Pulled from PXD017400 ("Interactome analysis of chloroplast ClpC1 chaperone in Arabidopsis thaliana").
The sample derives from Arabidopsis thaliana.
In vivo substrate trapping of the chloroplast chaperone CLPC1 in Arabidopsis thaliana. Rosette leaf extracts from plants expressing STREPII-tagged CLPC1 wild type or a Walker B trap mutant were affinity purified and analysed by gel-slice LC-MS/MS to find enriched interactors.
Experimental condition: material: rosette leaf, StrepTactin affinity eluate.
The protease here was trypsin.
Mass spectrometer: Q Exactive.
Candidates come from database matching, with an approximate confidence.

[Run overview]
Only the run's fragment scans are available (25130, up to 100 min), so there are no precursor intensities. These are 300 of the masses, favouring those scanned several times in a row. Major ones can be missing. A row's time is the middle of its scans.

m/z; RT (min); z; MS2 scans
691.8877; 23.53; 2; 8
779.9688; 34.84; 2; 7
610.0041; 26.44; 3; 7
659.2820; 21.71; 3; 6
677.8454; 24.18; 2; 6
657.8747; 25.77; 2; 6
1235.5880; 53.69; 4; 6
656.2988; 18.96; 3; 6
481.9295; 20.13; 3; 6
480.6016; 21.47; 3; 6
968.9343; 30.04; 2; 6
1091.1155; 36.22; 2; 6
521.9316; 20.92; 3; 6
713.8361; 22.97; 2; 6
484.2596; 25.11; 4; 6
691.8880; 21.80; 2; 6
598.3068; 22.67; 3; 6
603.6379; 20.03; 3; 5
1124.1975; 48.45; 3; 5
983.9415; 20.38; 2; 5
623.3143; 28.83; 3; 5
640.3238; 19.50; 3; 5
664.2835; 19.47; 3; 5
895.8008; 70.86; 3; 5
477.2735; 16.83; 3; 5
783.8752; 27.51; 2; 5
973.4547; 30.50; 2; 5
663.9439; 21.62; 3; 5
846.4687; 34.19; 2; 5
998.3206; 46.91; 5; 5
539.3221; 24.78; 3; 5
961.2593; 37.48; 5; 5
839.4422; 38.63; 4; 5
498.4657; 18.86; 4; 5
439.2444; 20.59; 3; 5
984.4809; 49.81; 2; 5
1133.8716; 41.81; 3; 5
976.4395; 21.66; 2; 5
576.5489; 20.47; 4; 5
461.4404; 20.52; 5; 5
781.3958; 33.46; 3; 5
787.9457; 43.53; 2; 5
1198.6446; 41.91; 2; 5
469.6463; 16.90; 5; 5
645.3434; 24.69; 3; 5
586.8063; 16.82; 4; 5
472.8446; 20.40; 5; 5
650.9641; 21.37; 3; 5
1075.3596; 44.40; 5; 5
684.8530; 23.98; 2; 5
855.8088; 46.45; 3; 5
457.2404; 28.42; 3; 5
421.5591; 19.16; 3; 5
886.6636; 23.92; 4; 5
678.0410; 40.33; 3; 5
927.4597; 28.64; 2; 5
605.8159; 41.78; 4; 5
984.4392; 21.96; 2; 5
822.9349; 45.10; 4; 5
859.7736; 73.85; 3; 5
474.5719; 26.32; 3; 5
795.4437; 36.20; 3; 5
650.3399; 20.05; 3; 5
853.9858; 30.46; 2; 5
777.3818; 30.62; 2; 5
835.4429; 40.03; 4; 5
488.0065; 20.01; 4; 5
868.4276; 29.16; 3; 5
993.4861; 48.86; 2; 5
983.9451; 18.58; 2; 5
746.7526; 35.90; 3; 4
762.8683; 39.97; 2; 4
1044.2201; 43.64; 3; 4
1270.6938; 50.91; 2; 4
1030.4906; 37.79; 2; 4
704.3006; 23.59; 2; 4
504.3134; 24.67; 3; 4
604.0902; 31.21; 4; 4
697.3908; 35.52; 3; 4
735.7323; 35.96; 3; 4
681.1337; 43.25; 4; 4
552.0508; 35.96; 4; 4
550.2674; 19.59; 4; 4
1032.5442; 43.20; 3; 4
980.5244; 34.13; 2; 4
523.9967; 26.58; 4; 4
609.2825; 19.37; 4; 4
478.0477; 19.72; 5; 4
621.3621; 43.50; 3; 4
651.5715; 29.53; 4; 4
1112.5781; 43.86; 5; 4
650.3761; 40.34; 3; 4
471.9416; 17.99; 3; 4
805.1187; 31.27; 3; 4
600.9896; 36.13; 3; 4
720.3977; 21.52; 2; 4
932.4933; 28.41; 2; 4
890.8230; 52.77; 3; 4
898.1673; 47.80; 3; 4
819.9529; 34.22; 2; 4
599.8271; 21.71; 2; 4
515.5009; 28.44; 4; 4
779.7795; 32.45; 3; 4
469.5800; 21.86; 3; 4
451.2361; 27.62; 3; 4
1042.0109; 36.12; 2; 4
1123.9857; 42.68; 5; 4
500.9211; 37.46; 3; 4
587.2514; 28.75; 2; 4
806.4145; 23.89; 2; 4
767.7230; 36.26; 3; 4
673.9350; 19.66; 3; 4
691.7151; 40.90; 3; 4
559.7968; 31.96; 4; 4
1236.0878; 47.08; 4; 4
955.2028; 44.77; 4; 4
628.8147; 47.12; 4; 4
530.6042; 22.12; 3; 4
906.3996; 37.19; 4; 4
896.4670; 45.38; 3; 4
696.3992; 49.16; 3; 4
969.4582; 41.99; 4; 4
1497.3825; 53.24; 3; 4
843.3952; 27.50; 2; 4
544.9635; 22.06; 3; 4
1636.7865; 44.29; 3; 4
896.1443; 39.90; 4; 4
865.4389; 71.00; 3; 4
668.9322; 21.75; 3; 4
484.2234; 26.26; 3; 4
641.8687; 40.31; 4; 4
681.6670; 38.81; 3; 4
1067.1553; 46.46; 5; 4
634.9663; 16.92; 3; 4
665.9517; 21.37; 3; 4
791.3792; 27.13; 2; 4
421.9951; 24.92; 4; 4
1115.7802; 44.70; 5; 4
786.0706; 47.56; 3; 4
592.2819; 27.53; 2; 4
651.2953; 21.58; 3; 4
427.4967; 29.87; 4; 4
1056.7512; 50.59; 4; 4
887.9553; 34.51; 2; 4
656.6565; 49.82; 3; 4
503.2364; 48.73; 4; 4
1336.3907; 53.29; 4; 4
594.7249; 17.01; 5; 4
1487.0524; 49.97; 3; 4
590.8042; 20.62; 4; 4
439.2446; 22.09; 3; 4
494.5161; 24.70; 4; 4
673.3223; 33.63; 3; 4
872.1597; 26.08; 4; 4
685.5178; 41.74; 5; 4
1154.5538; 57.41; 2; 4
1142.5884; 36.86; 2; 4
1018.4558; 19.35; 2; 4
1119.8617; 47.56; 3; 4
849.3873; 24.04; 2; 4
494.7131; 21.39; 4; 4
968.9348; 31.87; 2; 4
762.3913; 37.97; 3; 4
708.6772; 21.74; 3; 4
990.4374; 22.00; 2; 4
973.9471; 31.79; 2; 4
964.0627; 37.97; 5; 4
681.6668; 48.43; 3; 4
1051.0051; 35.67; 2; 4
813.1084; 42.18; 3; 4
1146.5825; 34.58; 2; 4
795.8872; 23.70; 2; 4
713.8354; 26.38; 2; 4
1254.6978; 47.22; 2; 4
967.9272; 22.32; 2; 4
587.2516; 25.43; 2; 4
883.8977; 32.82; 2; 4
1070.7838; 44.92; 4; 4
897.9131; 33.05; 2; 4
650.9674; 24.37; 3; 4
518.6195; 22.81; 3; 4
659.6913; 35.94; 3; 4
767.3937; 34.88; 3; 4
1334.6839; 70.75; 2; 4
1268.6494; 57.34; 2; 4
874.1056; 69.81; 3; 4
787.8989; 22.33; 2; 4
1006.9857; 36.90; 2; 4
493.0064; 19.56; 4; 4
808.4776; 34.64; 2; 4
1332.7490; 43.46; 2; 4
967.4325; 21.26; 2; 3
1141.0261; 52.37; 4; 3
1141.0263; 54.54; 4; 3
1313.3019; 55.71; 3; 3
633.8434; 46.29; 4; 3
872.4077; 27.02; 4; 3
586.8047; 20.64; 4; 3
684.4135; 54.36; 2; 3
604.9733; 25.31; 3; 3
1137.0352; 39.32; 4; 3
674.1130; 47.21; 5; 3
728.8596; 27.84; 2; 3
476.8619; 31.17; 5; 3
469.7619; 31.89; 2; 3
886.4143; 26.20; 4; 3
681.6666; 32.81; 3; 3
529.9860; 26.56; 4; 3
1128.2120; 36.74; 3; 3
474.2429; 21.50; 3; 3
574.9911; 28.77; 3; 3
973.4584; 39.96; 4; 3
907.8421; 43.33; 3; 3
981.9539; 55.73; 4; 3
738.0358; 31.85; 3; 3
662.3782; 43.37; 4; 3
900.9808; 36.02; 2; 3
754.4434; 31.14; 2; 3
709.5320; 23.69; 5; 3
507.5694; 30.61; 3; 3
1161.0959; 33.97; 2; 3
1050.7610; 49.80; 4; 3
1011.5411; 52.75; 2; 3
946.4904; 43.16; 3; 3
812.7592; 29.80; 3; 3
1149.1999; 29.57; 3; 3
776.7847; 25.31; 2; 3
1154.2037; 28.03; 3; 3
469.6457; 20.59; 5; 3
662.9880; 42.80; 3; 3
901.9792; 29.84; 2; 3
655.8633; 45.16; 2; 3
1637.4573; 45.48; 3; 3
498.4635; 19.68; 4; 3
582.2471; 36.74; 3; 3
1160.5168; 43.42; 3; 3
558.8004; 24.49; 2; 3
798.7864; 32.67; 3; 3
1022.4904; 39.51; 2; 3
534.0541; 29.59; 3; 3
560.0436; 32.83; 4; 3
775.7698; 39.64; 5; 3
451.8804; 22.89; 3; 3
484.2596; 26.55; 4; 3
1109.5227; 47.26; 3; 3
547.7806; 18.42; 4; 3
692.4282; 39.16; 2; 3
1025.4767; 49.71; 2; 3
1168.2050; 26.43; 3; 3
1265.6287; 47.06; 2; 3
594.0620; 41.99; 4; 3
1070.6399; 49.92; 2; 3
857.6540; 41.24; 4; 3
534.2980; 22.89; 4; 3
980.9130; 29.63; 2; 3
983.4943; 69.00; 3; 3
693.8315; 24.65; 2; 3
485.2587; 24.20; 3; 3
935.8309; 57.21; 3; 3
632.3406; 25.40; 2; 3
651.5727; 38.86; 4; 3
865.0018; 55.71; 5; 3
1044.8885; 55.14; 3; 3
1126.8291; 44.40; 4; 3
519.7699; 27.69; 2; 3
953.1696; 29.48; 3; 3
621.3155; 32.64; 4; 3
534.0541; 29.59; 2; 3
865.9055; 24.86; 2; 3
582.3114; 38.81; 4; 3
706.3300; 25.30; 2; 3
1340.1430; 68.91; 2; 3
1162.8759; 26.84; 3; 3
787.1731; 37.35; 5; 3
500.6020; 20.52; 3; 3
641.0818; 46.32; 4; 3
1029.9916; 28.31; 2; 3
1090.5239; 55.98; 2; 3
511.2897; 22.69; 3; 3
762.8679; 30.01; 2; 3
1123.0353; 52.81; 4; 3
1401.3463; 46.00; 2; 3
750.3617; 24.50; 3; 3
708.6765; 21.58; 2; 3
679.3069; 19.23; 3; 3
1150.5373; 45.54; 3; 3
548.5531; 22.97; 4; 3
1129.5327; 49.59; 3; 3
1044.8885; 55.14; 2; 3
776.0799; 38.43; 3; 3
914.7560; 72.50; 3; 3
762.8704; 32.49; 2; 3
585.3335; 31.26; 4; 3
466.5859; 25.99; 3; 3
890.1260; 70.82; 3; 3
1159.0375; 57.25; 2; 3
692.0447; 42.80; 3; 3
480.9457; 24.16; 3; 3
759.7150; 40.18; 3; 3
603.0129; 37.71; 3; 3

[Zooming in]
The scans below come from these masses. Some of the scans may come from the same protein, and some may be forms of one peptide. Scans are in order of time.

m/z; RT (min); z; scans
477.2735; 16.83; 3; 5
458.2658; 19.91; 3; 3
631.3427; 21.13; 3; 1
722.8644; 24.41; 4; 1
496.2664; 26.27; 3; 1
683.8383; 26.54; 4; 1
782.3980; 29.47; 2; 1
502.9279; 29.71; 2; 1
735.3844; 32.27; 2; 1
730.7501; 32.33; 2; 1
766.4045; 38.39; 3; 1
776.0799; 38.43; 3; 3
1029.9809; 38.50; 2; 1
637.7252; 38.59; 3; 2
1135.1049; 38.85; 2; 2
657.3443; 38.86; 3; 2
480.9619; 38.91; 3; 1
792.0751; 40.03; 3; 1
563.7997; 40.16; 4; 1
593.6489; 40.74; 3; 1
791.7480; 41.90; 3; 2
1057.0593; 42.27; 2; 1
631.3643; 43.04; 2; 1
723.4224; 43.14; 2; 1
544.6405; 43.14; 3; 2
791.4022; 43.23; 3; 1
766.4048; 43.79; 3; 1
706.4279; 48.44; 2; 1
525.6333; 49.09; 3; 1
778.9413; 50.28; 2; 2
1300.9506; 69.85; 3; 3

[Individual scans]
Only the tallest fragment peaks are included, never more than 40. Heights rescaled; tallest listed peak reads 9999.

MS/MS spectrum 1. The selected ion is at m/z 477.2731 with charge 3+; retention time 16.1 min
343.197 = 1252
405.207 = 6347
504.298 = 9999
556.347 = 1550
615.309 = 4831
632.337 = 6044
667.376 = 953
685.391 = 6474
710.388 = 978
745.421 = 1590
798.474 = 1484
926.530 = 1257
Annotation: {"y_3 +TER": 405.207, "y_5 +QV": 632.337, "y_6 +L": 745.421, "b_4": 556.347, "b_5 +E": 685.391, "b_5++": 343.197, "b_6 +L": 798.474, "b_7 +Q": 926.530, "y_5-NH3": 615.309, "b_5-H2O": 667.376, "b_8-H2O++": 504.298}
Plausible peptides: {"K[Carbamidomethyl]KEIELQVTER": 0.25, "KK[Carbamidomethyl]EIELQVTER": 0.20, "[Carbamidomethyl]-KKEIELQVTER": 0.20, "KKE[Carbamidomethyl]IELQVTER": 0.10, "something unlisted": 0.25}

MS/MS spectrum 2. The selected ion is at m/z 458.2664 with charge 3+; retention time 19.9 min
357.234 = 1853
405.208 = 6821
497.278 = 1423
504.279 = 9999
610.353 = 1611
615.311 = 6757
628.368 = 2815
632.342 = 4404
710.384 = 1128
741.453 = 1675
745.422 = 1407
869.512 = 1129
Annotation: {"y_3 +TER": 405.208, "y_4 +V": 504.279, "y_5 +Q": 632.342, "y_6 +L": 745.422, "b_5": 628.368, "b_6 +L": 741.453, "b_7 +Q": 869.512, "y_5-NH3": 615.311, "b_5-H2O": 610.353}
Plausible peptides: {"KKEIELQVTER": 0.90}

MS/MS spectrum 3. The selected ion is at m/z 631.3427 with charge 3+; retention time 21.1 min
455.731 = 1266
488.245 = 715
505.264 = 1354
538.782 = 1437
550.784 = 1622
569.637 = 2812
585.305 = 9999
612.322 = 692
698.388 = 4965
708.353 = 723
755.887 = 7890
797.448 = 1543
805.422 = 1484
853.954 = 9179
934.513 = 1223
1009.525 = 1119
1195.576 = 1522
Annotation: {"y_4": 488.245, "y_5 +P": 585.305, "y_6 +L": 698.388, "y_7 +V": 797.448, "y_8 +H": 934.513, "y_10 +TC[Carbamidomethyl]": 1195.576, "y_13++ +TTL": 755.887, "y_14++ +V": 805.422, "y_15++ +P": 853.954, "y_15+++": 569.637}
Plausible peptides: {"GKPVTTLTC[Carbamidomethyl]HVLPPESR": 0.99}

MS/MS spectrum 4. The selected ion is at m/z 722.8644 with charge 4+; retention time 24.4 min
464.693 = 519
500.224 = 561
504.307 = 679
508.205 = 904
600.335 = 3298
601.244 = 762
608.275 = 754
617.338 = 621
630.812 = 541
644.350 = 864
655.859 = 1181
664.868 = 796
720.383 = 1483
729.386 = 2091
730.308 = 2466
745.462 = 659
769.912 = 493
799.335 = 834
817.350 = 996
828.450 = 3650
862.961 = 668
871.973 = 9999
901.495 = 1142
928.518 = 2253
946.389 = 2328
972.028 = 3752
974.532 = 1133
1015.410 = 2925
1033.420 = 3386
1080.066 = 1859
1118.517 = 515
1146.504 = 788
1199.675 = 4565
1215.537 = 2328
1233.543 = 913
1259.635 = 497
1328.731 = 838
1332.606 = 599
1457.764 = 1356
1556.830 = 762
Annotation: {"y_6": 745.462, "y_8 +ND": 974.532, "y_10 +PK": 1199.675, "y_10++": 600.335, "y_11 +E": 1328.731, "y_11++": 664.868, "y_12 +E": 1457.764, "y_12++": 729.386, "y_13 +V": 1556.830, "y_14++ +V": 828.450, "y_15++ +S": 871.973, "y_16++ +L": 928.518, "y_17++ +S": 972.028, "y_19++ +SE": 1080.066, "y_19+++": 720.383, "b_4": 500.224, "b_6 +TE": 730.308, "b_7 +S": 817.350, "b_8 +E": 946.389, "b_9 +S": 1033.420, "b_10 +L": 1146.504, "b_11 +S": 1233.543, "b_12 +V": 1332.606, "y_11-H2O++": 655.859, "y_13-H2O++": 769.912, "y_15-H2O++": 862.961, "b_7-H2O": 799.335, "b_8-H2O++": 464.693, "b_9-H2O": 1015.410, "b_9-H2O++": 508.205, "b_11-H2O": 1215.537, "b_11-H2O++": 608.275, "a_10": 1118.517}
Plausible peptides: {"RNDNTESESLSVVEEPKNDKELSLR": 0.99}

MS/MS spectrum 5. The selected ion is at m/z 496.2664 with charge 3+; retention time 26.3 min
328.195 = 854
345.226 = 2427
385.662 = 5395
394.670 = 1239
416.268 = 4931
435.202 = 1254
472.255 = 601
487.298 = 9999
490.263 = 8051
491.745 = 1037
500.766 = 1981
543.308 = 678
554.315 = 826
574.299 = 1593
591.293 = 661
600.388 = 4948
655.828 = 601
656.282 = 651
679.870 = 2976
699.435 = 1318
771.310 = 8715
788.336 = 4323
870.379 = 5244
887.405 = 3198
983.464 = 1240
Annotation: {"y_3 +GIR": 345.226, "y_4 +A": 416.268, "y_5 +A": 487.298, "y_6 +L": 600.388, "y_10++": 543.308, "y_12++ +C[Carbamidomethyl]L": 679.870, "b_6": 788.336, "b_6++": 394.670, "b_7 +V": 887.405, "y_3-NH3": 328.195, "b_5-NH3": 656.282, "b_6-NH3": 771.310, "b_6-H2O++": 385.662, "b_7-NH3": 870.379, "b_7-H2O++": 435.202, "b_8-NH3": 983.464, "b_8-H2O++": 491.745, "b_11-H2O++": 591.293, "precursor-H2O+++": 490.263}
Plausible peptides: {"QC[Carbamidomethyl]LRDDVLAAGIR": 0.99}

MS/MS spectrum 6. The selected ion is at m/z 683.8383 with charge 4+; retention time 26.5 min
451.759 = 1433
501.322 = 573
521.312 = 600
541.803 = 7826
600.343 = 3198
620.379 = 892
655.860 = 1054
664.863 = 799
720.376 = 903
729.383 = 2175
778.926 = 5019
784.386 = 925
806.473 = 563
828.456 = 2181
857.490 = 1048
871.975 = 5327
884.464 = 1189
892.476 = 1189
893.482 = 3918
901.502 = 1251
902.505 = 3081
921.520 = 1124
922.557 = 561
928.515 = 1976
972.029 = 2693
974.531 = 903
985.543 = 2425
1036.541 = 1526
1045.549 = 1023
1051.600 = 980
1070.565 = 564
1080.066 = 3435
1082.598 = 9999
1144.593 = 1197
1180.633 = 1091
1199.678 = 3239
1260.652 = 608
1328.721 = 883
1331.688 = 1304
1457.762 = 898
Against scan 4, this peptide measures about 156.10 Da lighter. Recurring here: scan 4's y_12, y_12++, y_14++, y_15++, y_16++, y_17++, y_19++ and y_19+++.
Annotation: {"y_8": 974.531, "y_10 +PK": 1199.678, "y_10++": 600.343, "y_11 +E": 1328.721, "y_11++": 664.863, "y_12 +E": 1457.762, "y_12++": 729.383, "y_13++ +V": 778.926, "y_14++ +V": 828.456, "y_15++ +S": 871.975, "y_16++ +L": 928.515, "y_17++ +S": 972.029, "y_18++ +E": 1036.541, "y_19++ +S": 1080.066, "y_19+++": 720.376, "y_20++ +E": 1144.593, "y_11-H2O++": 655.860}
Plausible peptides: {"NDNTESESLSVVEEPKNDKELSLR": 0.99}

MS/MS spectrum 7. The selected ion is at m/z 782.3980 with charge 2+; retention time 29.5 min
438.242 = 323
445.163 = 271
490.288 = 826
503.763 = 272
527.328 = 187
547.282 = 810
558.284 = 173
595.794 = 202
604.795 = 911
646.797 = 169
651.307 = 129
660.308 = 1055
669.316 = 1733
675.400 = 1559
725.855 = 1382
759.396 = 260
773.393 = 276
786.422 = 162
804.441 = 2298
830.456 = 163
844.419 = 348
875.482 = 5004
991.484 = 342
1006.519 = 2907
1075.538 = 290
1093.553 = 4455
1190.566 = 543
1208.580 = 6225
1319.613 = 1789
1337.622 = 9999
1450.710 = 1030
Annotation: {"y_4": 490.288, "y_5 +K[Carbamidomethyl]": 675.400, "y_6 +E": 804.441, "y_7 +A": 875.482, "y_7++": 438.242, "y_8 +M": 1006.519, "y_8++": 503.763, "y_9 +S": 1093.553, "y_9++": 547.282, "y_10 +D": 1208.580, "y_10++": 604.795, "y_11 +E": 1337.622, "y_11++": 669.316, "y_12 +L": 1450.710, "y_12++": 725.855, "b_5": 558.284, "y_9-H2O": 1075.538, "y_10-H2O": 1190.566, "y_10-H2O++": 595.794, "y_11-H2O": 1319.613, "y_11-H2O++": 660.308, "b_11-NH3++": 651.307, "precursor-H2O++": 773.393}
Plausible peptides: {"LLEDSMAEK[Carbamidomethyl]MLAR": 0.70, "something unlisted": 0.30}

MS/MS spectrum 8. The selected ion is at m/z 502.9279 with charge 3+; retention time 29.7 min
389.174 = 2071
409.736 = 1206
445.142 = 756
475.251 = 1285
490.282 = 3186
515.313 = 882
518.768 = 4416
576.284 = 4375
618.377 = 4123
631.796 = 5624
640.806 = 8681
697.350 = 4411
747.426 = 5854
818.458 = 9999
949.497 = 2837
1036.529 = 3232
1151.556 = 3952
Annotation: {"y_4": 490.282, "y_5 +K": 618.377, "y_6 +E": 747.426, "y_7 +A": 818.458, "y_7++": 409.736, "y_8 +M": 949.497, "y_8++": 475.251, "y_9 +S": 1036.529, "y_9++": 518.768, "y_10 +D": 1151.556, "y_10++": 576.284, "y_11++ +E": 640.806, "y_12++ +L": 697.350, "y_11-H2O++": 631.796}
Plausible peptides: {"LLEDSMAEKMLAR": 0.99}

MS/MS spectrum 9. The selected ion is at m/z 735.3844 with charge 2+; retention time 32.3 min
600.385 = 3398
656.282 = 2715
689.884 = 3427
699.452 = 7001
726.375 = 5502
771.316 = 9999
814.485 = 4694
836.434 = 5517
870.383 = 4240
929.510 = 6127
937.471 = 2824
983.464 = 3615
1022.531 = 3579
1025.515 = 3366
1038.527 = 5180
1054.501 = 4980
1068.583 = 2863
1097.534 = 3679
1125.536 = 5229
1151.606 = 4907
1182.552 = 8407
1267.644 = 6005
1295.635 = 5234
Against scan 5, the neutral mass is about 17.02 Da lighter. Shared peaks include that scan's y_6. Moved by the same mass: scan 5's b_6 to 771.316, b_7 to 870.383.
Annotation: {"y_6": 600.385, "y_7 +V": 699.452, "y_8 +D": 814.485, "y_9 +D": 929.510, "b_5": 656.282, "b_6 +D": 771.316, "b_7 +V": 870.383, "b_8 +L": 983.464, "b_9 +A": 1054.501, "b_10 +A": 1125.536, "b_11 +G": 1182.552, "b_12 +I": 1295.635, "y_10-NH3": 1068.583, "a_12": 1267.644, "precursor-H2O++": 726.375}
Plausible peptides: {"[Gln->pyro-Glu]-QC[Carbamidomethyl]LRDDVLAAGIR": 0.99}

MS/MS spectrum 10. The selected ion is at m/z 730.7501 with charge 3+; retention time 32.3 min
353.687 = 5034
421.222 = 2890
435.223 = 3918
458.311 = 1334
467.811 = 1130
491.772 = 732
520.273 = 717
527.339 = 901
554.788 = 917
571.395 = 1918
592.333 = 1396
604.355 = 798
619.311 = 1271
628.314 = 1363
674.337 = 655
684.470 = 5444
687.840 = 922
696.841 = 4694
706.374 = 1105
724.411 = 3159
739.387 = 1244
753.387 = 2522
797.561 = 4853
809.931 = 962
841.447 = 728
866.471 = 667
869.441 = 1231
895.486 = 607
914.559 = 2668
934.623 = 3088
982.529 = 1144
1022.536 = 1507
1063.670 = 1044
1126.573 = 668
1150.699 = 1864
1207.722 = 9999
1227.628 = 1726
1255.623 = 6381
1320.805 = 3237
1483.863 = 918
Annotation: {"y_10": 1207.722, "y_10++": 604.355, "y_11 +L": 1320.805, "b_9": 869.441, "b_10 +L": 982.529, "a_9": 841.447, "precursor-H2O+++": 724.411}
Plausible peptides: {"VEGINDVAALSALKKALWYK as its M+1 isotope": 0.55, "something unlisted": 0.45}

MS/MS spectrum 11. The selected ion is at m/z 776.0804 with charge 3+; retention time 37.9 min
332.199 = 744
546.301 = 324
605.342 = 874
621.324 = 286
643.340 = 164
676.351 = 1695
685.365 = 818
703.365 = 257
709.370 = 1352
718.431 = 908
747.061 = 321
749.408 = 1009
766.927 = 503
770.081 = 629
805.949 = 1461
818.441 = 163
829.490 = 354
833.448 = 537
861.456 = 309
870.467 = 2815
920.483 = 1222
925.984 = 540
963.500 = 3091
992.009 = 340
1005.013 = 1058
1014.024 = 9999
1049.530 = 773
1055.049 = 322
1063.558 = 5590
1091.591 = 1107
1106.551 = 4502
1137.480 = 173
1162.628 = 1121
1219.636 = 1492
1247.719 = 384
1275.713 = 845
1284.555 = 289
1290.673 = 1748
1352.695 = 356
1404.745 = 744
Annotation: {"y_9++": 621.324, "y_10++ +Q": 685.365, "y_11++ +K": 749.408, "y_12++ +L": 805.949, "y_13++ +E": 870.467, "y_14++ +E[Carbamidomethyl]": 963.500, "y_15++ +T": 1014.024, "y_16++ +V": 1063.558, "y_16+++": 709.370, "y_10-NH3": 1352.695, "y_10-H2O++": 676.351, "y_13-H2O++": 861.456, "y_15-H2O++": 1005.013, "y_16-NH3++": 1055.049, "precursor-H2O+++": 770.081}
Plausible peptides: {"SLVTE[Carbamidomethyl]ELKQYFRPEFLNR": 0.40, "something unlisted": 0.60}

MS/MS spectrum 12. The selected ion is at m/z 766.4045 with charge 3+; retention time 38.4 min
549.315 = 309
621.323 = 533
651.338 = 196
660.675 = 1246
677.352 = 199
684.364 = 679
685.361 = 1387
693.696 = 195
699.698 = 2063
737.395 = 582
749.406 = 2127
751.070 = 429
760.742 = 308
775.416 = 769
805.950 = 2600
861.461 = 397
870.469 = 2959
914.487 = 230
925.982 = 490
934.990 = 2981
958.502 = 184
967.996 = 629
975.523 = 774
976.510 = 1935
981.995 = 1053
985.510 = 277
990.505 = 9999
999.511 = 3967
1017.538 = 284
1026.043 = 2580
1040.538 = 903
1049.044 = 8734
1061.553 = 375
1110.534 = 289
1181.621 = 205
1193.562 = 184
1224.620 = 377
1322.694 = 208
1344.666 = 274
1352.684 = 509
Annotation: {"y_4": 549.315, "y_6 +PE": 775.416, "y_9++ +YFR": 621.323, "y_10++ +Q": 685.361, "y_11++ +K": 749.406, "y_12++ +L": 805.950, "y_13++ +E": 870.469, "y_14++ +E": 934.990, "y_15++ +T[Formyl]": 999.511, "y_16++ +V": 1049.044, "y_16+++": 699.698, "y_17+++ +L": 737.395, "y_7-NH3": 914.487, "y_8-NH3": 1061.553, "y_9-NH3": 1224.620, "y_10-NH3": 1352.684, "y_13-H2O++": 861.461, "y_14-H2O++": 925.982, "y_15-H2O++": 990.505, "y_16-NH3++": 1040.538}
Plausible peptides: {"SLVT[Formyl]EELKQYFRPEFLNR": 0.90}

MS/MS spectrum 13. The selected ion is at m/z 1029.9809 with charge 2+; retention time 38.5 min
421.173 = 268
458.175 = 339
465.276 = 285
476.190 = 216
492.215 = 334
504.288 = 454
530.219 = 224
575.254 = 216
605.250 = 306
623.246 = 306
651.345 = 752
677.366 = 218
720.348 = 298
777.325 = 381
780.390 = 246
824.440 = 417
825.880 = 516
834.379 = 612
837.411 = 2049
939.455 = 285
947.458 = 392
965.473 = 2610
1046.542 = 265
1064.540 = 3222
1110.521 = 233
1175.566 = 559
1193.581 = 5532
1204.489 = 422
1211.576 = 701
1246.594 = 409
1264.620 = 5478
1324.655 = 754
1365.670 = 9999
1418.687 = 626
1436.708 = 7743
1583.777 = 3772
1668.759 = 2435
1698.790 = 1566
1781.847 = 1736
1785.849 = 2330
Annotation: {"y_5": 651.345, "y_6 +E": 780.390, "y_7 +G": 837.411, "y_8 +Q": 965.473, "y_9 +V": 1064.540, "y_10 +E": 1193.581, "y_11 +A": 1264.620, "y_12 +T": 1365.670, "y_13 +A": 1436.708, "y_14 +F": 1583.777, "y_15 +D": 1698.790, "y_16 +S": 1785.849, "b_6": 623.246, "y_8-H2O": 947.458, "y_9-H2O": 1046.542, "y_10-H2O": 1175.566, "y_13-H2O": 1418.687, "b_5-H2O": 458.175, "b_8-H2O": 777.325, "internal-ASDF": 421.173}
Plausible peptides: {"AMASDFATAEVQGEFSELR": 0.99}

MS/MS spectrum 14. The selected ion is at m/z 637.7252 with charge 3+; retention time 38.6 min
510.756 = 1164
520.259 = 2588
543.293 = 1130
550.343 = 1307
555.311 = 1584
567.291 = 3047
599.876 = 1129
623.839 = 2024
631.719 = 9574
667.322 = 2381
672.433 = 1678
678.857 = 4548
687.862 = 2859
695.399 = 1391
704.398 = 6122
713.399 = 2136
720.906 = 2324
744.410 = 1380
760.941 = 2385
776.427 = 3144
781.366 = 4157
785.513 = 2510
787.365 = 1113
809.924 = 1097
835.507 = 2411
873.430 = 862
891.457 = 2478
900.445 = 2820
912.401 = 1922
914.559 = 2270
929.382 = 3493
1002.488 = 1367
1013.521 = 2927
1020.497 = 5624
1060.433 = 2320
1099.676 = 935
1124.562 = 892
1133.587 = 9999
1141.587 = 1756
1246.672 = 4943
Annotation: {"y_6": 672.433, "y_7 +I": 785.513, "y_8 +E": 914.559, "y_9 +K[Carbamidomethyl]": 1099.676, "y_9++": 550.343, "y_10++ +V": 599.876, "y_14++": 835.507, "b_12++": 713.399, "b_6-H2O": 695.399, "b_9-NH3++": 555.311, "b_12-H2O++": 704.398, "b_13-H2O++": 760.941, "precursor-H2O+++": 631.719}
Plausible peptides: {"QLTKLEVK[Carbamidomethyl]EIADILLK": 0.40, "something unlisted": 0.60}

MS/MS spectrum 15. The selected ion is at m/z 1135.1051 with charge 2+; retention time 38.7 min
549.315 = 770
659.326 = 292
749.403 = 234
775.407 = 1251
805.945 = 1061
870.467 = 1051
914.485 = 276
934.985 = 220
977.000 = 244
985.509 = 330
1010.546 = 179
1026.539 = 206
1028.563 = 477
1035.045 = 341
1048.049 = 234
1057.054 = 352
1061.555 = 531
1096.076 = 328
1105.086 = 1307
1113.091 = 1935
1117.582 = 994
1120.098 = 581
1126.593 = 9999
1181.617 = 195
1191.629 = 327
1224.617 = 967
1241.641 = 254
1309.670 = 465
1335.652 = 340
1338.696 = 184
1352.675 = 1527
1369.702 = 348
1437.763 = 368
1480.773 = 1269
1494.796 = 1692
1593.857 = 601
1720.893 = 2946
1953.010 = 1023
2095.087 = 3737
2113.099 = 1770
Against scan 12, this peptide measures about 28.00 Da lighter. Recurring here: scan 12's y_4, y_6, y_11++, y_12++, y_13++ and y_14++. Moved by the same mass, divided by the ion's charge: scan 12's y_15++ to 985.509, y_16++ to 1035.045.
Annotation: {"y_4": 549.315, "y_6 +PE": 775.407, "y_9 +YFR": 1241.641, "y_10 +Q": 1369.702, "y_11++ +K": 749.403, "y_12++ +L": 805.945, "y_13++ +E": 870.467, "y_14++ +E": 934.985, "y_15++ +T": 985.509, "y_16++ +V": 1035.045, "b_6": 659.326, "b_9 +LKQ": 1028.563, "b_10 +Y": 1191.629, "b_11 +F": 1338.696, "b_12 +R": 1494.796, "b_14 +PE": 1720.893, "b_17 +FLN": 2095.087, "b_17++": 1048.049, "y_7-NH3": 914.485, "y_8-NH3": 1061.555, "y_9-NH3": 1224.617, "y_10-NH3": 1352.675, "y_11-NH3": 1480.773, "y_12-NH3": 1593.857, "y_15-NH3++": 977.000, "y_16-NH3++": 1026.539, "b_9-H2O": 1010.546, "precursor-NH3++": 1126.593}
Plausible peptides: {"SLVTEELKQYFRPEFLNR": 0.99}

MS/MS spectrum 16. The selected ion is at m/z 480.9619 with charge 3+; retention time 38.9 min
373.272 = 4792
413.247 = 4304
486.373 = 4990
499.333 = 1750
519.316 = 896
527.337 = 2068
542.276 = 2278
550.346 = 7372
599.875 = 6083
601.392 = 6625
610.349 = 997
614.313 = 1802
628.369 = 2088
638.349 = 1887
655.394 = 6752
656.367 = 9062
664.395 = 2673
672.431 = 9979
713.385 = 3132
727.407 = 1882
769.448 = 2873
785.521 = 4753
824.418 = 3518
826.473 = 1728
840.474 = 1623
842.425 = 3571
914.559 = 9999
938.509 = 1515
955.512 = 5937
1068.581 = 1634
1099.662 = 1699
Annotation: {"y_4": 486.373, "y_5 +D": 601.392, "y_6 +A": 672.431, "y_7 +I": 785.521, "y_8 +E": 914.559, "y_9 +K[Carbamidomethyl]": 1099.662, "y_9++": 550.346, "y_10++ +V": 599.875, "y_11++ +E": 664.395, "b_5": 656.367, "b_6 +I": 769.448, "b_7 +A": 840.474, "b_8 +D": 955.512, "b_9 +I": 1068.581, "y_6-NH3": 655.394, "b_5-H2O": 638.349, "a_5": 628.369}
Plausible peptides: {"LEVK[Carbamidomethyl]EIADILLK": 0.70, "something unlisted": 0.30}

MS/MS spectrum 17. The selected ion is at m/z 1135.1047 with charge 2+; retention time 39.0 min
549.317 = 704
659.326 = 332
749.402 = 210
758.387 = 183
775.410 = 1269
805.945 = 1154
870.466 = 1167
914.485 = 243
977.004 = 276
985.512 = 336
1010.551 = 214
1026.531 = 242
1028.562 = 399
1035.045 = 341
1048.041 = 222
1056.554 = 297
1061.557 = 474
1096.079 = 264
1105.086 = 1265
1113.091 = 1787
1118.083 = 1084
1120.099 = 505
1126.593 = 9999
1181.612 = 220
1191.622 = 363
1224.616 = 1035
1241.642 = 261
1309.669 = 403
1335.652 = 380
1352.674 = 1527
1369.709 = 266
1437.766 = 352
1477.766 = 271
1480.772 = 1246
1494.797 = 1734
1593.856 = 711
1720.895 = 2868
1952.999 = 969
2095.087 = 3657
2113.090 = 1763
Same precursor as scan 15 and at about the same time. Shared peaks include that scan's y_6, y_9, y_10, y_11++, y_12++, y_13++, y_15++ and y_16++.
Annotation: {"y_4": 549.317, "y_6 +PE": 775.410, "y_9 +YFR": 1241.642, "y_10 +Q": 1369.709, "y_11++ +K": 749.402, "y_12++ +L": 805.945, "y_13++ +E": 870.466, "y_15++ +TE": 985.512, "y_16++ +V": 1035.045, "b_6": 659.326, "b_9 +LKQ": 1028.562, "b_10 +Y": 1191.622, "b_12 +FR": 1494.797, "b_14 +PE": 1720.895, "b_17 +FLN": 2095.087, "b_17++": 1048.041, "y_6-NH3": 758.387, "y_7-NH3": 914.485, "y_8-NH3": 1061.557, "y_9-NH3": 1224.616, "y_10-NH3": 1352.674, "y_11-NH3": 1480.772, "y_12-NH3": 1593.856, "y_15-NH3": 1952.999, "y_15-NH3++": 977.004, "y_16-NH3++": 1026.531, "b_9-H2O": 1010.551, "b_12-NH3": 1477.766, "precursor-NH3++": 1126.593}
Plausible peptides: {"SLVTEELKQYFRPEFLNR": 0.99}

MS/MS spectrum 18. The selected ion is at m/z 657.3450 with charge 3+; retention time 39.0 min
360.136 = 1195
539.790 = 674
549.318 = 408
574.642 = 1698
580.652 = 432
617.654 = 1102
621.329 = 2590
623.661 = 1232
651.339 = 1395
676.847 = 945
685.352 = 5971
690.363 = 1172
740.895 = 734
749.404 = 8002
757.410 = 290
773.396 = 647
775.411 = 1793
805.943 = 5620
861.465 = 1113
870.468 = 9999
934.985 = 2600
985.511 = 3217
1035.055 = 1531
Against scan 17, this peptide measures about 299.18 Da lighter. The peaks in common include that scan's y_4, y_6, y_11++, y_12++ and y_13++. Moved by the same mass: scan 17's b_6 to 360.136 (b_3 here).
Annotation: {"y_4": 549.318, "y_6 +PE": 775.411, "y_8++ +FR": 539.790, "y_9++ +Y": 621.329, "y_10++ +Q": 685.352, "y_11++ +K": 749.404, "y_12++ +L": 805.943, "y_13++ +E": 870.468, "y_14++ +E": 934.985, "y_14+++": 623.661, "b_3 +TEE": 360.136, "y_6-H2O": 757.410, "y_10-NH3++": 676.847, "y_11-NH3++": 740.895, "y_13-H2O++": 861.465, "precursor-H2O+++": 651.339, "precursor++": 985.511}
Plausible peptides: {"TEELKQYFRPEFLNR": 0.99}

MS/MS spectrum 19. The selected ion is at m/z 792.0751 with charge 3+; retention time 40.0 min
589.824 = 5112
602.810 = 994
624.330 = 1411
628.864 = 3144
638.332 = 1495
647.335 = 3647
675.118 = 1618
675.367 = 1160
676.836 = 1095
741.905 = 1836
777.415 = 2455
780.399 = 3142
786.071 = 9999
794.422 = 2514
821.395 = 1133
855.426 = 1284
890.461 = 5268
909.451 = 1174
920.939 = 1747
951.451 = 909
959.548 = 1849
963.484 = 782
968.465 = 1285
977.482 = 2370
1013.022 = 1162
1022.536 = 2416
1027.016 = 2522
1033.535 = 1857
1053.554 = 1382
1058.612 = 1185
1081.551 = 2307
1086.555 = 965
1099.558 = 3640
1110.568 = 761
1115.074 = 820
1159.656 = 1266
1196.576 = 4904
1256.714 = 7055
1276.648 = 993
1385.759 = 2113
Annotation: {"y_6": 794.422, "y_7 +D": 909.451, "y_8 +L": 1022.536, "y_9++ +R": 589.824, "y_10++ +N[Deamidated]": 647.335, "y_12++ +FL": 777.415, "y_14++ +PE": 890.461, "b_6": 821.395, "b_7 +F": 968.465, "b_8 +L": 1081.551, "b_9 +N[Deamidated]": 1196.576, "b_10++ +R": 676.836, "b_13++ +LDE": 855.426, "b_14++ +M": 920.939, "b_15++ +I": 977.482, "b_16++ +V": 1027.016, "y_10-NH3": 1276.648, "y_10-H2O++": 638.332, "y_16-NH3++": 1033.535, "a_8": 1053.554, "precursor-H2O+++": 786.071}
Plausible peptides: {"QYFRPEFLN[Deamidated]RLDEMIVFR": 0.99}

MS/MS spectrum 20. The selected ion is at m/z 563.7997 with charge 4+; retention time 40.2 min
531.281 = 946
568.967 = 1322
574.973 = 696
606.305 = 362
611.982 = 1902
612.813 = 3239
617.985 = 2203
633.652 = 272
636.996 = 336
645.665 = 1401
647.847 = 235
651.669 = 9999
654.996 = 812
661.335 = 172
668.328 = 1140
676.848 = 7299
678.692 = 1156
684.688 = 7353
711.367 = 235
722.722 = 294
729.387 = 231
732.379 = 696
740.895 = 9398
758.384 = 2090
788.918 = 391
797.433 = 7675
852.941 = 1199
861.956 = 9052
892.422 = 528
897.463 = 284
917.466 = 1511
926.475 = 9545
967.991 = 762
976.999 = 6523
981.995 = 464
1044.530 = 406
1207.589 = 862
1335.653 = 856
Relative to scan 17, this peptide measures about 17.03 Da lighter. Moved by the same mass, divided by the ion's charge: scan 17's y_6 to 758.384, y_11++ to 740.895, y_12++ to 797.433, y_13++ to 861.956, y_15++ to 976.999.
Annotation: {"y_5": 661.335, "y_6 +P": 758.384, "y_8++ +FR": 531.281, "y_9++ +Y": 612.813, "y_10++ +Q": 676.848, "y_11++ +K": 740.895, "y_12++ +L": 797.433, "y_13++ +E": 861.956, "y_13+++": 574.973, "y_14++ +E": 926.475, "y_14+++": 617.985, "y_15++ +T": 976.999, "y_15+++": 651.669, "y_16+++ +V": 684.688, "y_7-NH3": 897.463, "y_8-NH3": 1044.530, "y_9-NH3": 1207.589, "y_10-NH3": 1335.653, "y_10-NH3++": 668.328, "y_11-NH3++": 732.379, "y_12-NH3++": 788.918, "y_13-H2O++": 852.941, "y_14-H2O++": 917.466, "y_15-H2O++": 967.991}
Plausible peptides: {"SLVTEELKQYFRPEFLN[Ammonia-loss]R": 0.70, "something unlisted": 0.30}

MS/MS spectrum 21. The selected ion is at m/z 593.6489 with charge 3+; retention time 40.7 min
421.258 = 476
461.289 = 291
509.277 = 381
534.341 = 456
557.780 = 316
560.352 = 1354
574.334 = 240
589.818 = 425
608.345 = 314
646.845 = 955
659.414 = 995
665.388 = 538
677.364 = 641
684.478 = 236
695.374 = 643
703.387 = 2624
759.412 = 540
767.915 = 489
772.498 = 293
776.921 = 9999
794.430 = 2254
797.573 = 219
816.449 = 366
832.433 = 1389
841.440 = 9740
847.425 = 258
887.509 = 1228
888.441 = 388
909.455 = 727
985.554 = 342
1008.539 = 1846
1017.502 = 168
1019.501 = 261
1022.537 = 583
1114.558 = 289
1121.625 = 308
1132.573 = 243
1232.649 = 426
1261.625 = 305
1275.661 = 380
Compared with scan 19, this peptide measures about 595.28 Da lighter. Recurring here: scan 19's y_6, y_7, y_8 and y_9++. Moved by the same mass, divided by the ion's charge: scan 19's b_13++ to 557.780 (b_9++ here).
Annotation: {"y_3 +VFR": 421.258, "y_4 +I": 534.341, "y_5 +M": 665.388, "y_6 +E": 794.430, "y_7 +D": 909.455, "y_8 +L": 1022.537, "y_9++ +R": 589.818, "y_10++ +N": 646.845, "y_11++ +L": 703.387, "y_12++ +F": 776.921, "y_13++ +E": 841.440, "b_9": 1114.558, "b_9++": 557.780, "y_10-NH3": 1275.661, "y_12-H2O++": 767.915, "y_13-H2O++": 832.433}
Plausible peptides: {"PEFLNRLDEMIVFR": 0.99}

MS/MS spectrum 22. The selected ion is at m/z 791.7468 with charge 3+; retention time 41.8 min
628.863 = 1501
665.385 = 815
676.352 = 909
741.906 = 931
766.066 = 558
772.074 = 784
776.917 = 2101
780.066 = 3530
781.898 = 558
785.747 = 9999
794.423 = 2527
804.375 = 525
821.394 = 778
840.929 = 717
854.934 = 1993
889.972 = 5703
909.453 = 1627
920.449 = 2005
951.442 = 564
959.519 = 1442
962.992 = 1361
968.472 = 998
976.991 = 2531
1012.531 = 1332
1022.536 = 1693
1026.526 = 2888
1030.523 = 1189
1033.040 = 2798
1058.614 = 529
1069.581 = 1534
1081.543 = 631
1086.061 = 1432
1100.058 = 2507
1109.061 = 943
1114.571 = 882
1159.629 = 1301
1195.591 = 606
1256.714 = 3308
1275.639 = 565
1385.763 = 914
Relative to scan 19, the neutral mass is about 0.98 Da lighter. Recurring here: that scan's b_6, b_7, b_8, y_6, y_7 and y_8. Shifted by that mass, divided by the ion's charge: scan 19's b_9 to 1195.591, b_10++ to 676.352, b_13++ to 854.934, b_14++ to 920.449, b_15++ to 976.991.
Annotation: {"y_5": 665.385, "y_6 +E": 794.423, "y_7 +D": 909.453, "y_8 +L": 1022.536, "y_12++": 776.917, "y_14++ +PE": 889.972, "b_6": 821.394, "b_7 +F": 968.472, "b_8 +L": 1081.543, "b_9 +N": 1195.591, "b_10++ +R": 676.352, "b_13++ +LDE": 854.934, "b_14++ +M": 920.449, "b_15++ +I": 976.991, "b_16++ +V": 1026.526, "b_17++ +F": 1100.058, "y_10-NH3": 1275.639, "y_15-NH3++": 959.519, "y_16-NH3++": 1033.040, "y_17-NH3++": 1114.571, "b_6-NH3": 804.375, "b_7-NH3": 951.442, "b_12-NH3++": 781.898, "precursor-H2O+++": 785.747}
Plausible peptides: {"QYFRPEFLNRLDEMIVFR": 0.99}

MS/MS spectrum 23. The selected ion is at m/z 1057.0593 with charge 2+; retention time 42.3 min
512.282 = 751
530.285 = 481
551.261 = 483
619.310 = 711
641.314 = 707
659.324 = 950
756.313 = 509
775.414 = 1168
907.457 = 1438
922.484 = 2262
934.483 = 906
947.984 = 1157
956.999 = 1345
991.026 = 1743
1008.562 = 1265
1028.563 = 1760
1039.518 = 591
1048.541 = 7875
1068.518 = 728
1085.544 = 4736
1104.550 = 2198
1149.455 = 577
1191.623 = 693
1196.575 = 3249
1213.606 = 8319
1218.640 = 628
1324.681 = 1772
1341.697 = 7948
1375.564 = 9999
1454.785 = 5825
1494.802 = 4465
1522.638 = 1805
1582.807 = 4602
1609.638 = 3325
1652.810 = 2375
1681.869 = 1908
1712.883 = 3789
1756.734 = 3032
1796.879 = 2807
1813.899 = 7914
Compared with scan 17, this peptide measures about 156.09 Da lighter. The peaks in common include that scan's b_6, b_9, b_10 and b_12. Moved by the same mass, divided by the ion's charge: that scan's y_6 to 619.310 (y_5 here), y_9 to 1085.544 (y_8 here), y_10 to 1213.606 (y_9 here), y_15++ to 907.457 (y_14++ here), y_16++ to 956.999 (y_15++ here).
Annotation: {"y_5": 619.310, "y_6 +R": 775.414, "y_7 +F": 922.484, "y_8 +Y": 1085.544, "y_9 +Q": 1213.606, "y_10 +K": 1341.697, "y_11 +L": 1454.785, "y_13 +EE": 1712.883, "y_14 +T": 1813.899, "y_14++": 907.457, "y_15++ +V": 956.999, "b_5": 530.285, "b_6 +E": 659.324, "b_9 +LKQ": 1028.563, "b_10 +Y": 1191.623, "b_12 +FR": 1494.802, "b_15++ +PEF": 934.483, "b_16++ +L": 991.026, "y_8-NH3": 1068.518, "y_9-NH3": 1196.575, "y_10-NH3": 1324.681, "y_14-NH3": 1796.879, "y_15-H2O++": 947.984, "b_6-H2O": 641.314, "precursor-NH3++": 1048.541}
Plausible peptides: {"SLVTEELKQYFRPEFLN": 0.99}

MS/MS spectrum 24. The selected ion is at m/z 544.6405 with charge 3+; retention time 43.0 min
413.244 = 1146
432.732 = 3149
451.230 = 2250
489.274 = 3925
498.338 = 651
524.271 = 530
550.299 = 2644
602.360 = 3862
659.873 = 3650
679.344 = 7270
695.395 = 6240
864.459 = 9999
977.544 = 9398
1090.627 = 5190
Annotation: {"y_3 +FER": 451.230, "y_4 +V": 550.299, "y_5 +E": 679.344, "y_6 +K[Carbamidomethyl]": 864.459, "y_6++": 432.732, "y_7 +L": 977.544, "y_7++": 489.274, "y_8 +L": 1090.627, "y_9++ +I": 602.360, "y_10++ +D": 659.873, "y_11++ +A": 695.395, "b_5-H2O": 524.271}
Plausible peptides: {"EIADILLK[Carbamidomethyl]EVFER": 0.90}

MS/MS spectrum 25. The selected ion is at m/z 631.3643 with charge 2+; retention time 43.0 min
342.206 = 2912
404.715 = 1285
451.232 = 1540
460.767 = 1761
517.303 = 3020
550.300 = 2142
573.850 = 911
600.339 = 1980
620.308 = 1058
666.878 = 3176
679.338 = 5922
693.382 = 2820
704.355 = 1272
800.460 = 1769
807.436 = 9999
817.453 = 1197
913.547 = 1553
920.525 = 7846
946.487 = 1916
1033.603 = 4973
Compared with scan 24, the neutral mass is about 370.19 Da lighter. Shared peaks include scan 24's y_3, y_4 and y_5.
Annotation: {"y_3 +FER": 451.232, "y_4 +V": 550.300, "y_5 +E": 679.338, "y_6 +K": 807.436, "y_7 +L": 920.525, "y_7++": 460.767, "y_8 +L": 1033.603, "y_8++": 517.303, "y_9++ +I": 573.850, "b_3 +DIL": 342.206}
Plausible peptides: {"DILLKEVFER": 0.99}

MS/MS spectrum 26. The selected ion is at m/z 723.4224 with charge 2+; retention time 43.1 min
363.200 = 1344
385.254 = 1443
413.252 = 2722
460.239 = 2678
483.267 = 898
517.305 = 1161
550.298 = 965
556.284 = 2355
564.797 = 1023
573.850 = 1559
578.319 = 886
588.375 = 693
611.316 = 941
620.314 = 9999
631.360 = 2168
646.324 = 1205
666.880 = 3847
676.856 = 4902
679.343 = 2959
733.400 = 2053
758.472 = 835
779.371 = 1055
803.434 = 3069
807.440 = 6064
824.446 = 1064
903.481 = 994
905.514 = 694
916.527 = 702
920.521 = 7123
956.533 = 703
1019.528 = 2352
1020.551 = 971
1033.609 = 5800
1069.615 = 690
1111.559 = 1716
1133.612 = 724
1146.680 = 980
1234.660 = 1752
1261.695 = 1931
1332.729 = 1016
Against scan 25, this peptide measures about 184.12 Da heavier. The peaks in common include scan 25's y_4, y_5, y_6, y_7, y_8, y_8++ and y_9++.
Annotation: {"y_4": 550.298, "y_5 +E": 679.343, "y_6 +K": 807.440, "y_7 +L": 920.521, "y_8 +L": 1033.609, "y_8++": 517.305, "y_9 +I": 1146.680, "y_9++": 573.850, "y_10 +D": 1261.695, "y_10++": 631.360, "y_11 +A": 1332.729, "y_11++": 666.880, "y_7-NH3": 903.481}
Plausible peptides: {"IADILLKEVFER": 0.99}

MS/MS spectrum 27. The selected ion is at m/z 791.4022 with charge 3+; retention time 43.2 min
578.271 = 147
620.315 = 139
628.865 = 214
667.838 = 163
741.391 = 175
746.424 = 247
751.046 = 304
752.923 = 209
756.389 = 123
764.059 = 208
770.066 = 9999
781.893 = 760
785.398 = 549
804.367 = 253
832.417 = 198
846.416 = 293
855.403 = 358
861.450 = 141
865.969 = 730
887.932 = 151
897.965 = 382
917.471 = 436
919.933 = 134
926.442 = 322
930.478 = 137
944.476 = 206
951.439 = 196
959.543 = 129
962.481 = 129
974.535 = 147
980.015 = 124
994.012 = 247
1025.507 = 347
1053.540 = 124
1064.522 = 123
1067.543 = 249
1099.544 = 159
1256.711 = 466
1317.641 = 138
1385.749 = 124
Annotation: {"y_14++": 897.965, "b_4": 578.271, "b_6 +PE": 804.367, "b_7 +F": 951.439, "b_8 +L": 1064.522, "b_10++ +NR": 667.838, "b_12++ +LD": 781.893, "b_13++ +E": 846.416, "b_14++ +M[Oxidation]": 919.933, "b_17++ +IVF": 1099.544, "y_6-CH4SO": 746.424, "y_7-CH4SO": 861.450, "y_8-CH4SO": 974.535, "y_14-CH4SO++": 865.969, "b_10-NH3": 1317.641, "precursor-CH4SO+++": 770.066, "precursor-H2O+++": 785.398}
Plausible peptides: {"[Gln->pyro-Glu]-QYFRPEFLNRLDEM[Oxidation]IVFR": 0.99}

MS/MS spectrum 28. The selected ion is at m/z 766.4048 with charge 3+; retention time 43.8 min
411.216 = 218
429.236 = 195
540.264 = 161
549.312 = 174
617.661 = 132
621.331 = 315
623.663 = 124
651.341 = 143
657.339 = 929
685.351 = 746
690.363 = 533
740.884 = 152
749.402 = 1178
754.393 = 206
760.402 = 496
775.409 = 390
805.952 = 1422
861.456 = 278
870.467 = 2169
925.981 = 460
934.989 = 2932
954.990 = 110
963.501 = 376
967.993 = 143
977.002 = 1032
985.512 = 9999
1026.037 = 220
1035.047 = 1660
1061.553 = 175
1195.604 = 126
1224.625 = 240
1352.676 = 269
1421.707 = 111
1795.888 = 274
The same precursor as scan 12, but 5 min later. A modification may sit on another residue here, which would move the fragments between the two sites. Recurring here: scan 12's y_4, y_6, y_9++, y_10++, y_11++, y_12++, y_13++ and y_14++.
Annotation: {"y_4": 549.312, "y_6 +PE": 775.409, "y_9++ +YFR": 621.331, "y_10++ +Q": 685.351, "y_11++ +K": 749.402, "y_12++ +L": 805.952, "y_13++ +E": 870.467, "y_14++ +E": 934.989, "y_15++ +T": 985.512, "y_15+++": 657.339, "y_16++ +V": 1035.047, "y_16+++": 690.363, "b_4": 429.236, "y_8-NH3": 1061.553, "y_9-NH3": 1224.625, "y_10-NH3": 1352.676, "y_11-NH3++": 740.884, "y_13-H2O++": 861.456, "y_14-H2O++": 925.981, "y_15-NH3++": 977.002, "y_16-H2O++": 1026.037, "b_5-H2O": 540.264, "precursor-H2O+++": 760.402}
Plausible peptides: {"[Formyl]-SLVTEELKQYFRPEFLNR": 0.55, "S[Formyl]LVTEELKQYFRPEFLNR": 0.35}

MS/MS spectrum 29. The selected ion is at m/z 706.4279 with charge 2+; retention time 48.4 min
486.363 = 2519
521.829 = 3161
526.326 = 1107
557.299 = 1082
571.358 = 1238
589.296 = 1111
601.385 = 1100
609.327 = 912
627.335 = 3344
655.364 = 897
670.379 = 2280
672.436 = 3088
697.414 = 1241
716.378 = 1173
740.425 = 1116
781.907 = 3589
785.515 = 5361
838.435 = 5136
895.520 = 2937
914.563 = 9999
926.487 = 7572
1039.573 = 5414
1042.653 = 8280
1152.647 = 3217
Annotation: {"y_4": 486.363, "y_5 +D": 601.385, "y_6 +A": 672.436, "y_7 +I": 785.515, "y_8 +E": 914.563, "y_9 +K": 1042.653, "y_9++": 521.829, "y_10++ +V": 571.358, "b_5": 627.335, "b_6 +I": 740.425, "b_8 +AD": 926.487, "b_9 +I": 1039.573, "b_10 +L": 1152.647, "b_5-H2O": 609.327, "precursor-H2O++": 697.414}
Plausible peptides: {"[Formyl]-LEVKEIADILLK": 0.85, "something unlisted": 0.15}

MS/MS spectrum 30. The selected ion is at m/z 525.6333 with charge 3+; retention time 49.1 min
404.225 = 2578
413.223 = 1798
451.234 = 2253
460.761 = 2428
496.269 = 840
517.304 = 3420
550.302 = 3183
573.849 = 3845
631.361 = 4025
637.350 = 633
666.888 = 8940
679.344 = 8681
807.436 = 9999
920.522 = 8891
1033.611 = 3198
Relative to scan 24, this peptide measures about 57.02 Da lighter. The peaks in common include scan 24's y_3, y_4 and y_5. Shifted by that mass, divided by the ion's charge: that scan's y_6 to 807.436, y_6++ to 404.225, y_7 to 920.522, y_7++ to 460.761, y_8 to 1033.611.
Annotation: {"y_3 +FER": 451.234, "y_4 +V": 550.302, "y_5 +E": 679.344, "y_6 +K": 807.436, "y_6++": 404.225, "y_7 +L": 920.522, "y_7++": 460.761, "y_8 +L": 1033.611, "y_8++": 517.304, "y_9++ +I": 573.849, "y_10++ +D": 631.361, "y_11++ +A": 666.888, "b_6-H2O": 637.350}
Plausible peptides: {"EIADILLKEVFER": 0.99}

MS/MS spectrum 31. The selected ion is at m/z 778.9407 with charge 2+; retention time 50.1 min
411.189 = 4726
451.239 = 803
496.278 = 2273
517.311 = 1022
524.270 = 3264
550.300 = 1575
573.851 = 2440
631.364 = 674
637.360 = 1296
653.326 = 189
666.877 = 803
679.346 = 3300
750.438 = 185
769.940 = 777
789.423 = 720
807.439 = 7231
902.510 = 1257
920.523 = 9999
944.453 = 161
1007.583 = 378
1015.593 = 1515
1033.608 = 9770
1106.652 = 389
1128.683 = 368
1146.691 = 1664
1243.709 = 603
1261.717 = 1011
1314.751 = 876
Annotation: no assignments
Plausible peptides: unidentified

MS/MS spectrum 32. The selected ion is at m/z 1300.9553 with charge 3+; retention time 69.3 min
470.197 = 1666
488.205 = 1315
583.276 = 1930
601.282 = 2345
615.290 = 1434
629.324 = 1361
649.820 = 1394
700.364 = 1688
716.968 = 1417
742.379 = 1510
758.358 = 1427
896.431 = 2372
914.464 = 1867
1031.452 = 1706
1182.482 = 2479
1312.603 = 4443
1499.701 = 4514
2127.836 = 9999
Annotation: {"b_5": 488.205, "b_6 +I": 601.282, "b_7 +V": 700.364, "b_9 +DV": 914.464, "b_15": 1499.701, "b_5-H2O": 470.197, "b_6-H2O": 583.276, "b_9-H2O": 896.431, "internal-PTTSLE": 629.324}
Plausible peptides: {"EGDSVIVDVDAEGNVTVLNGGSGTPTTSLEEQEDSLPVA": 0.60, "something unlisted": 0.40}

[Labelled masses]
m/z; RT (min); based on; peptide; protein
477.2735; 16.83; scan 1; K[Carbamidomethyl]KEIELQVTER (only a guess); CLPC1, if the peptide is right
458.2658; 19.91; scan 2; KKEIELQVTER; CLPC1
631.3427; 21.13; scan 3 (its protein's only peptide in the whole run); GKPVTTLTC[Carbamidomethyl]HVLPPESR; GYRBC (rests on one peptide)
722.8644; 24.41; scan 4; RNDNTESESLSVVEEPKNDKELSLR; Helicase ATP-binding domain-containing protein (A0A5S9YAS0)
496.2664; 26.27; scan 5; QC[Carbamidomethyl]LRDDVLAAGIR; Helicase ATP-binding domain-containing protein (A0A5S9YAS0)
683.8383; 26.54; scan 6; NDNTESESLSVVEEPKNDKELSLR; Helicase ATP-binding domain-containing protein (A0A5S9YAS0)
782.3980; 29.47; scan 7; LLEDSMAEK[Carbamidomethyl]MLAR (uncertain); CLPC1, if the peptide is right
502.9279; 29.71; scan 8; LLEDSMAEKMLAR; CLPC1
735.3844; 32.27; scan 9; [Gln->pyro-Glu]-QC[Carbamidomethyl]LRDDVLAAGIR; Helicase ATP-binding domain-containing protein (A0A5S9YAS0)
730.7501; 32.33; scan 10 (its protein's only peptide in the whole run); VEGINDVAALSALKKALWYK as its M+1 isotope (uncertain); At3g32092 (Q6NM08), if the peptide is right (rests on one peptide)
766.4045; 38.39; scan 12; SLVT[Formyl]EELKQYFRPEFLNR; CLPC1 (or a close relative)
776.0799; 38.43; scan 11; SLVTE[Carbamidomethyl]ELKQYFRPEFLNR (only a guess); CLPC1 (or a close relative), if the peptide is right
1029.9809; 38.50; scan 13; AMASDFATAEVQGEFSELR; Helicase ATP-binding domain-containing protein (A0A5S9YAS0)
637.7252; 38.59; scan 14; QLTKLEVK[Carbamidomethyl]EIADILLK (only a guess); CLPC1, if the peptide is right
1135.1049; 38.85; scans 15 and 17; SLVTEELKQYFRPEFLNR; CLPC1 (or a close relative)
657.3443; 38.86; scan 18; TEELKQYFRPEFLNR; CLPC1 (or a close relative)
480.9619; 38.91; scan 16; LEVK[Carbamidomethyl]EIADILLK (uncertain); CLPC1, if the peptide is right
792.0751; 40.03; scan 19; QYFRPEFLN[Deamidated]RLDEMIVFR; CLPC1 (or a close relative)
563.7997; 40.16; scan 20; SLVTEELKQYFRPEFLN[Ammonia-loss]R (uncertain); CLPC1 (or a close relative), if the peptide is right
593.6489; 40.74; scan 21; PEFLNRLDEMIVFR; CLPC1 (or a close relative)
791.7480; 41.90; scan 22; QYFRPEFLNRLDEMIVFR; CLPC1 (or a close relative)
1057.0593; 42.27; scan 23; SLVTEELKQYFRPEFLN; CLPC1 (or a close relative)
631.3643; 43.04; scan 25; DILLKEVFER; CLPC1
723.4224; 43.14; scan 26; IADILLKEVFER; CLPC1
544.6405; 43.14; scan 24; EIADILLK[Carbamidomethyl]EVFER; CLPC1
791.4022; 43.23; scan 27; [Gln->pyro-Glu]-QYFRPEFLNRLDEM[Oxidation]IVFR; CLPC1 (or a close relative)
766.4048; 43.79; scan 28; [Formyl]-SLVTEELKQYFRPEFLNR (site uncertain); CLPC1 (or a close relative)
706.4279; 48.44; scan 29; [Formyl]-LEVKEIADILLK; CLPC1
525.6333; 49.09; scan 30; EIADILLKEVFER; CLPC1
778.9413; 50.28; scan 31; unlabelled; -
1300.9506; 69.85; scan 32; EGDSVIVDVDAEGNVTVLNGGSGTPTTSLEEQEDSLPVA (uncertain); CLPC1, if the peptide is right

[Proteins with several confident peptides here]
- Scans 2, 8, 12, 15, 17, 18, 19, 21, 22, 23, 24, 25, 26, 27, 28, 29 and 30: 11 peptides of Chaperone protein ClpC1, chloroplastic (CLPC1, Q9FI56). These scans cover residues 790-815, 820-836, 839-849 and 875-887 of its 929 residues. 5 of the peptides could also come from a close relative. Scans 1, 7, 11, 14, 16, 20 and 32 may belong here too.
- Scans 4, 5, 6, 9 and 13: 4 peptides of Helicase ATP-binding domain-containing protein (C24_LOCUS23628, A0A5S9YAS0). These scans cover residues 81-105, 133-151 and 604-616 of its 961 residues.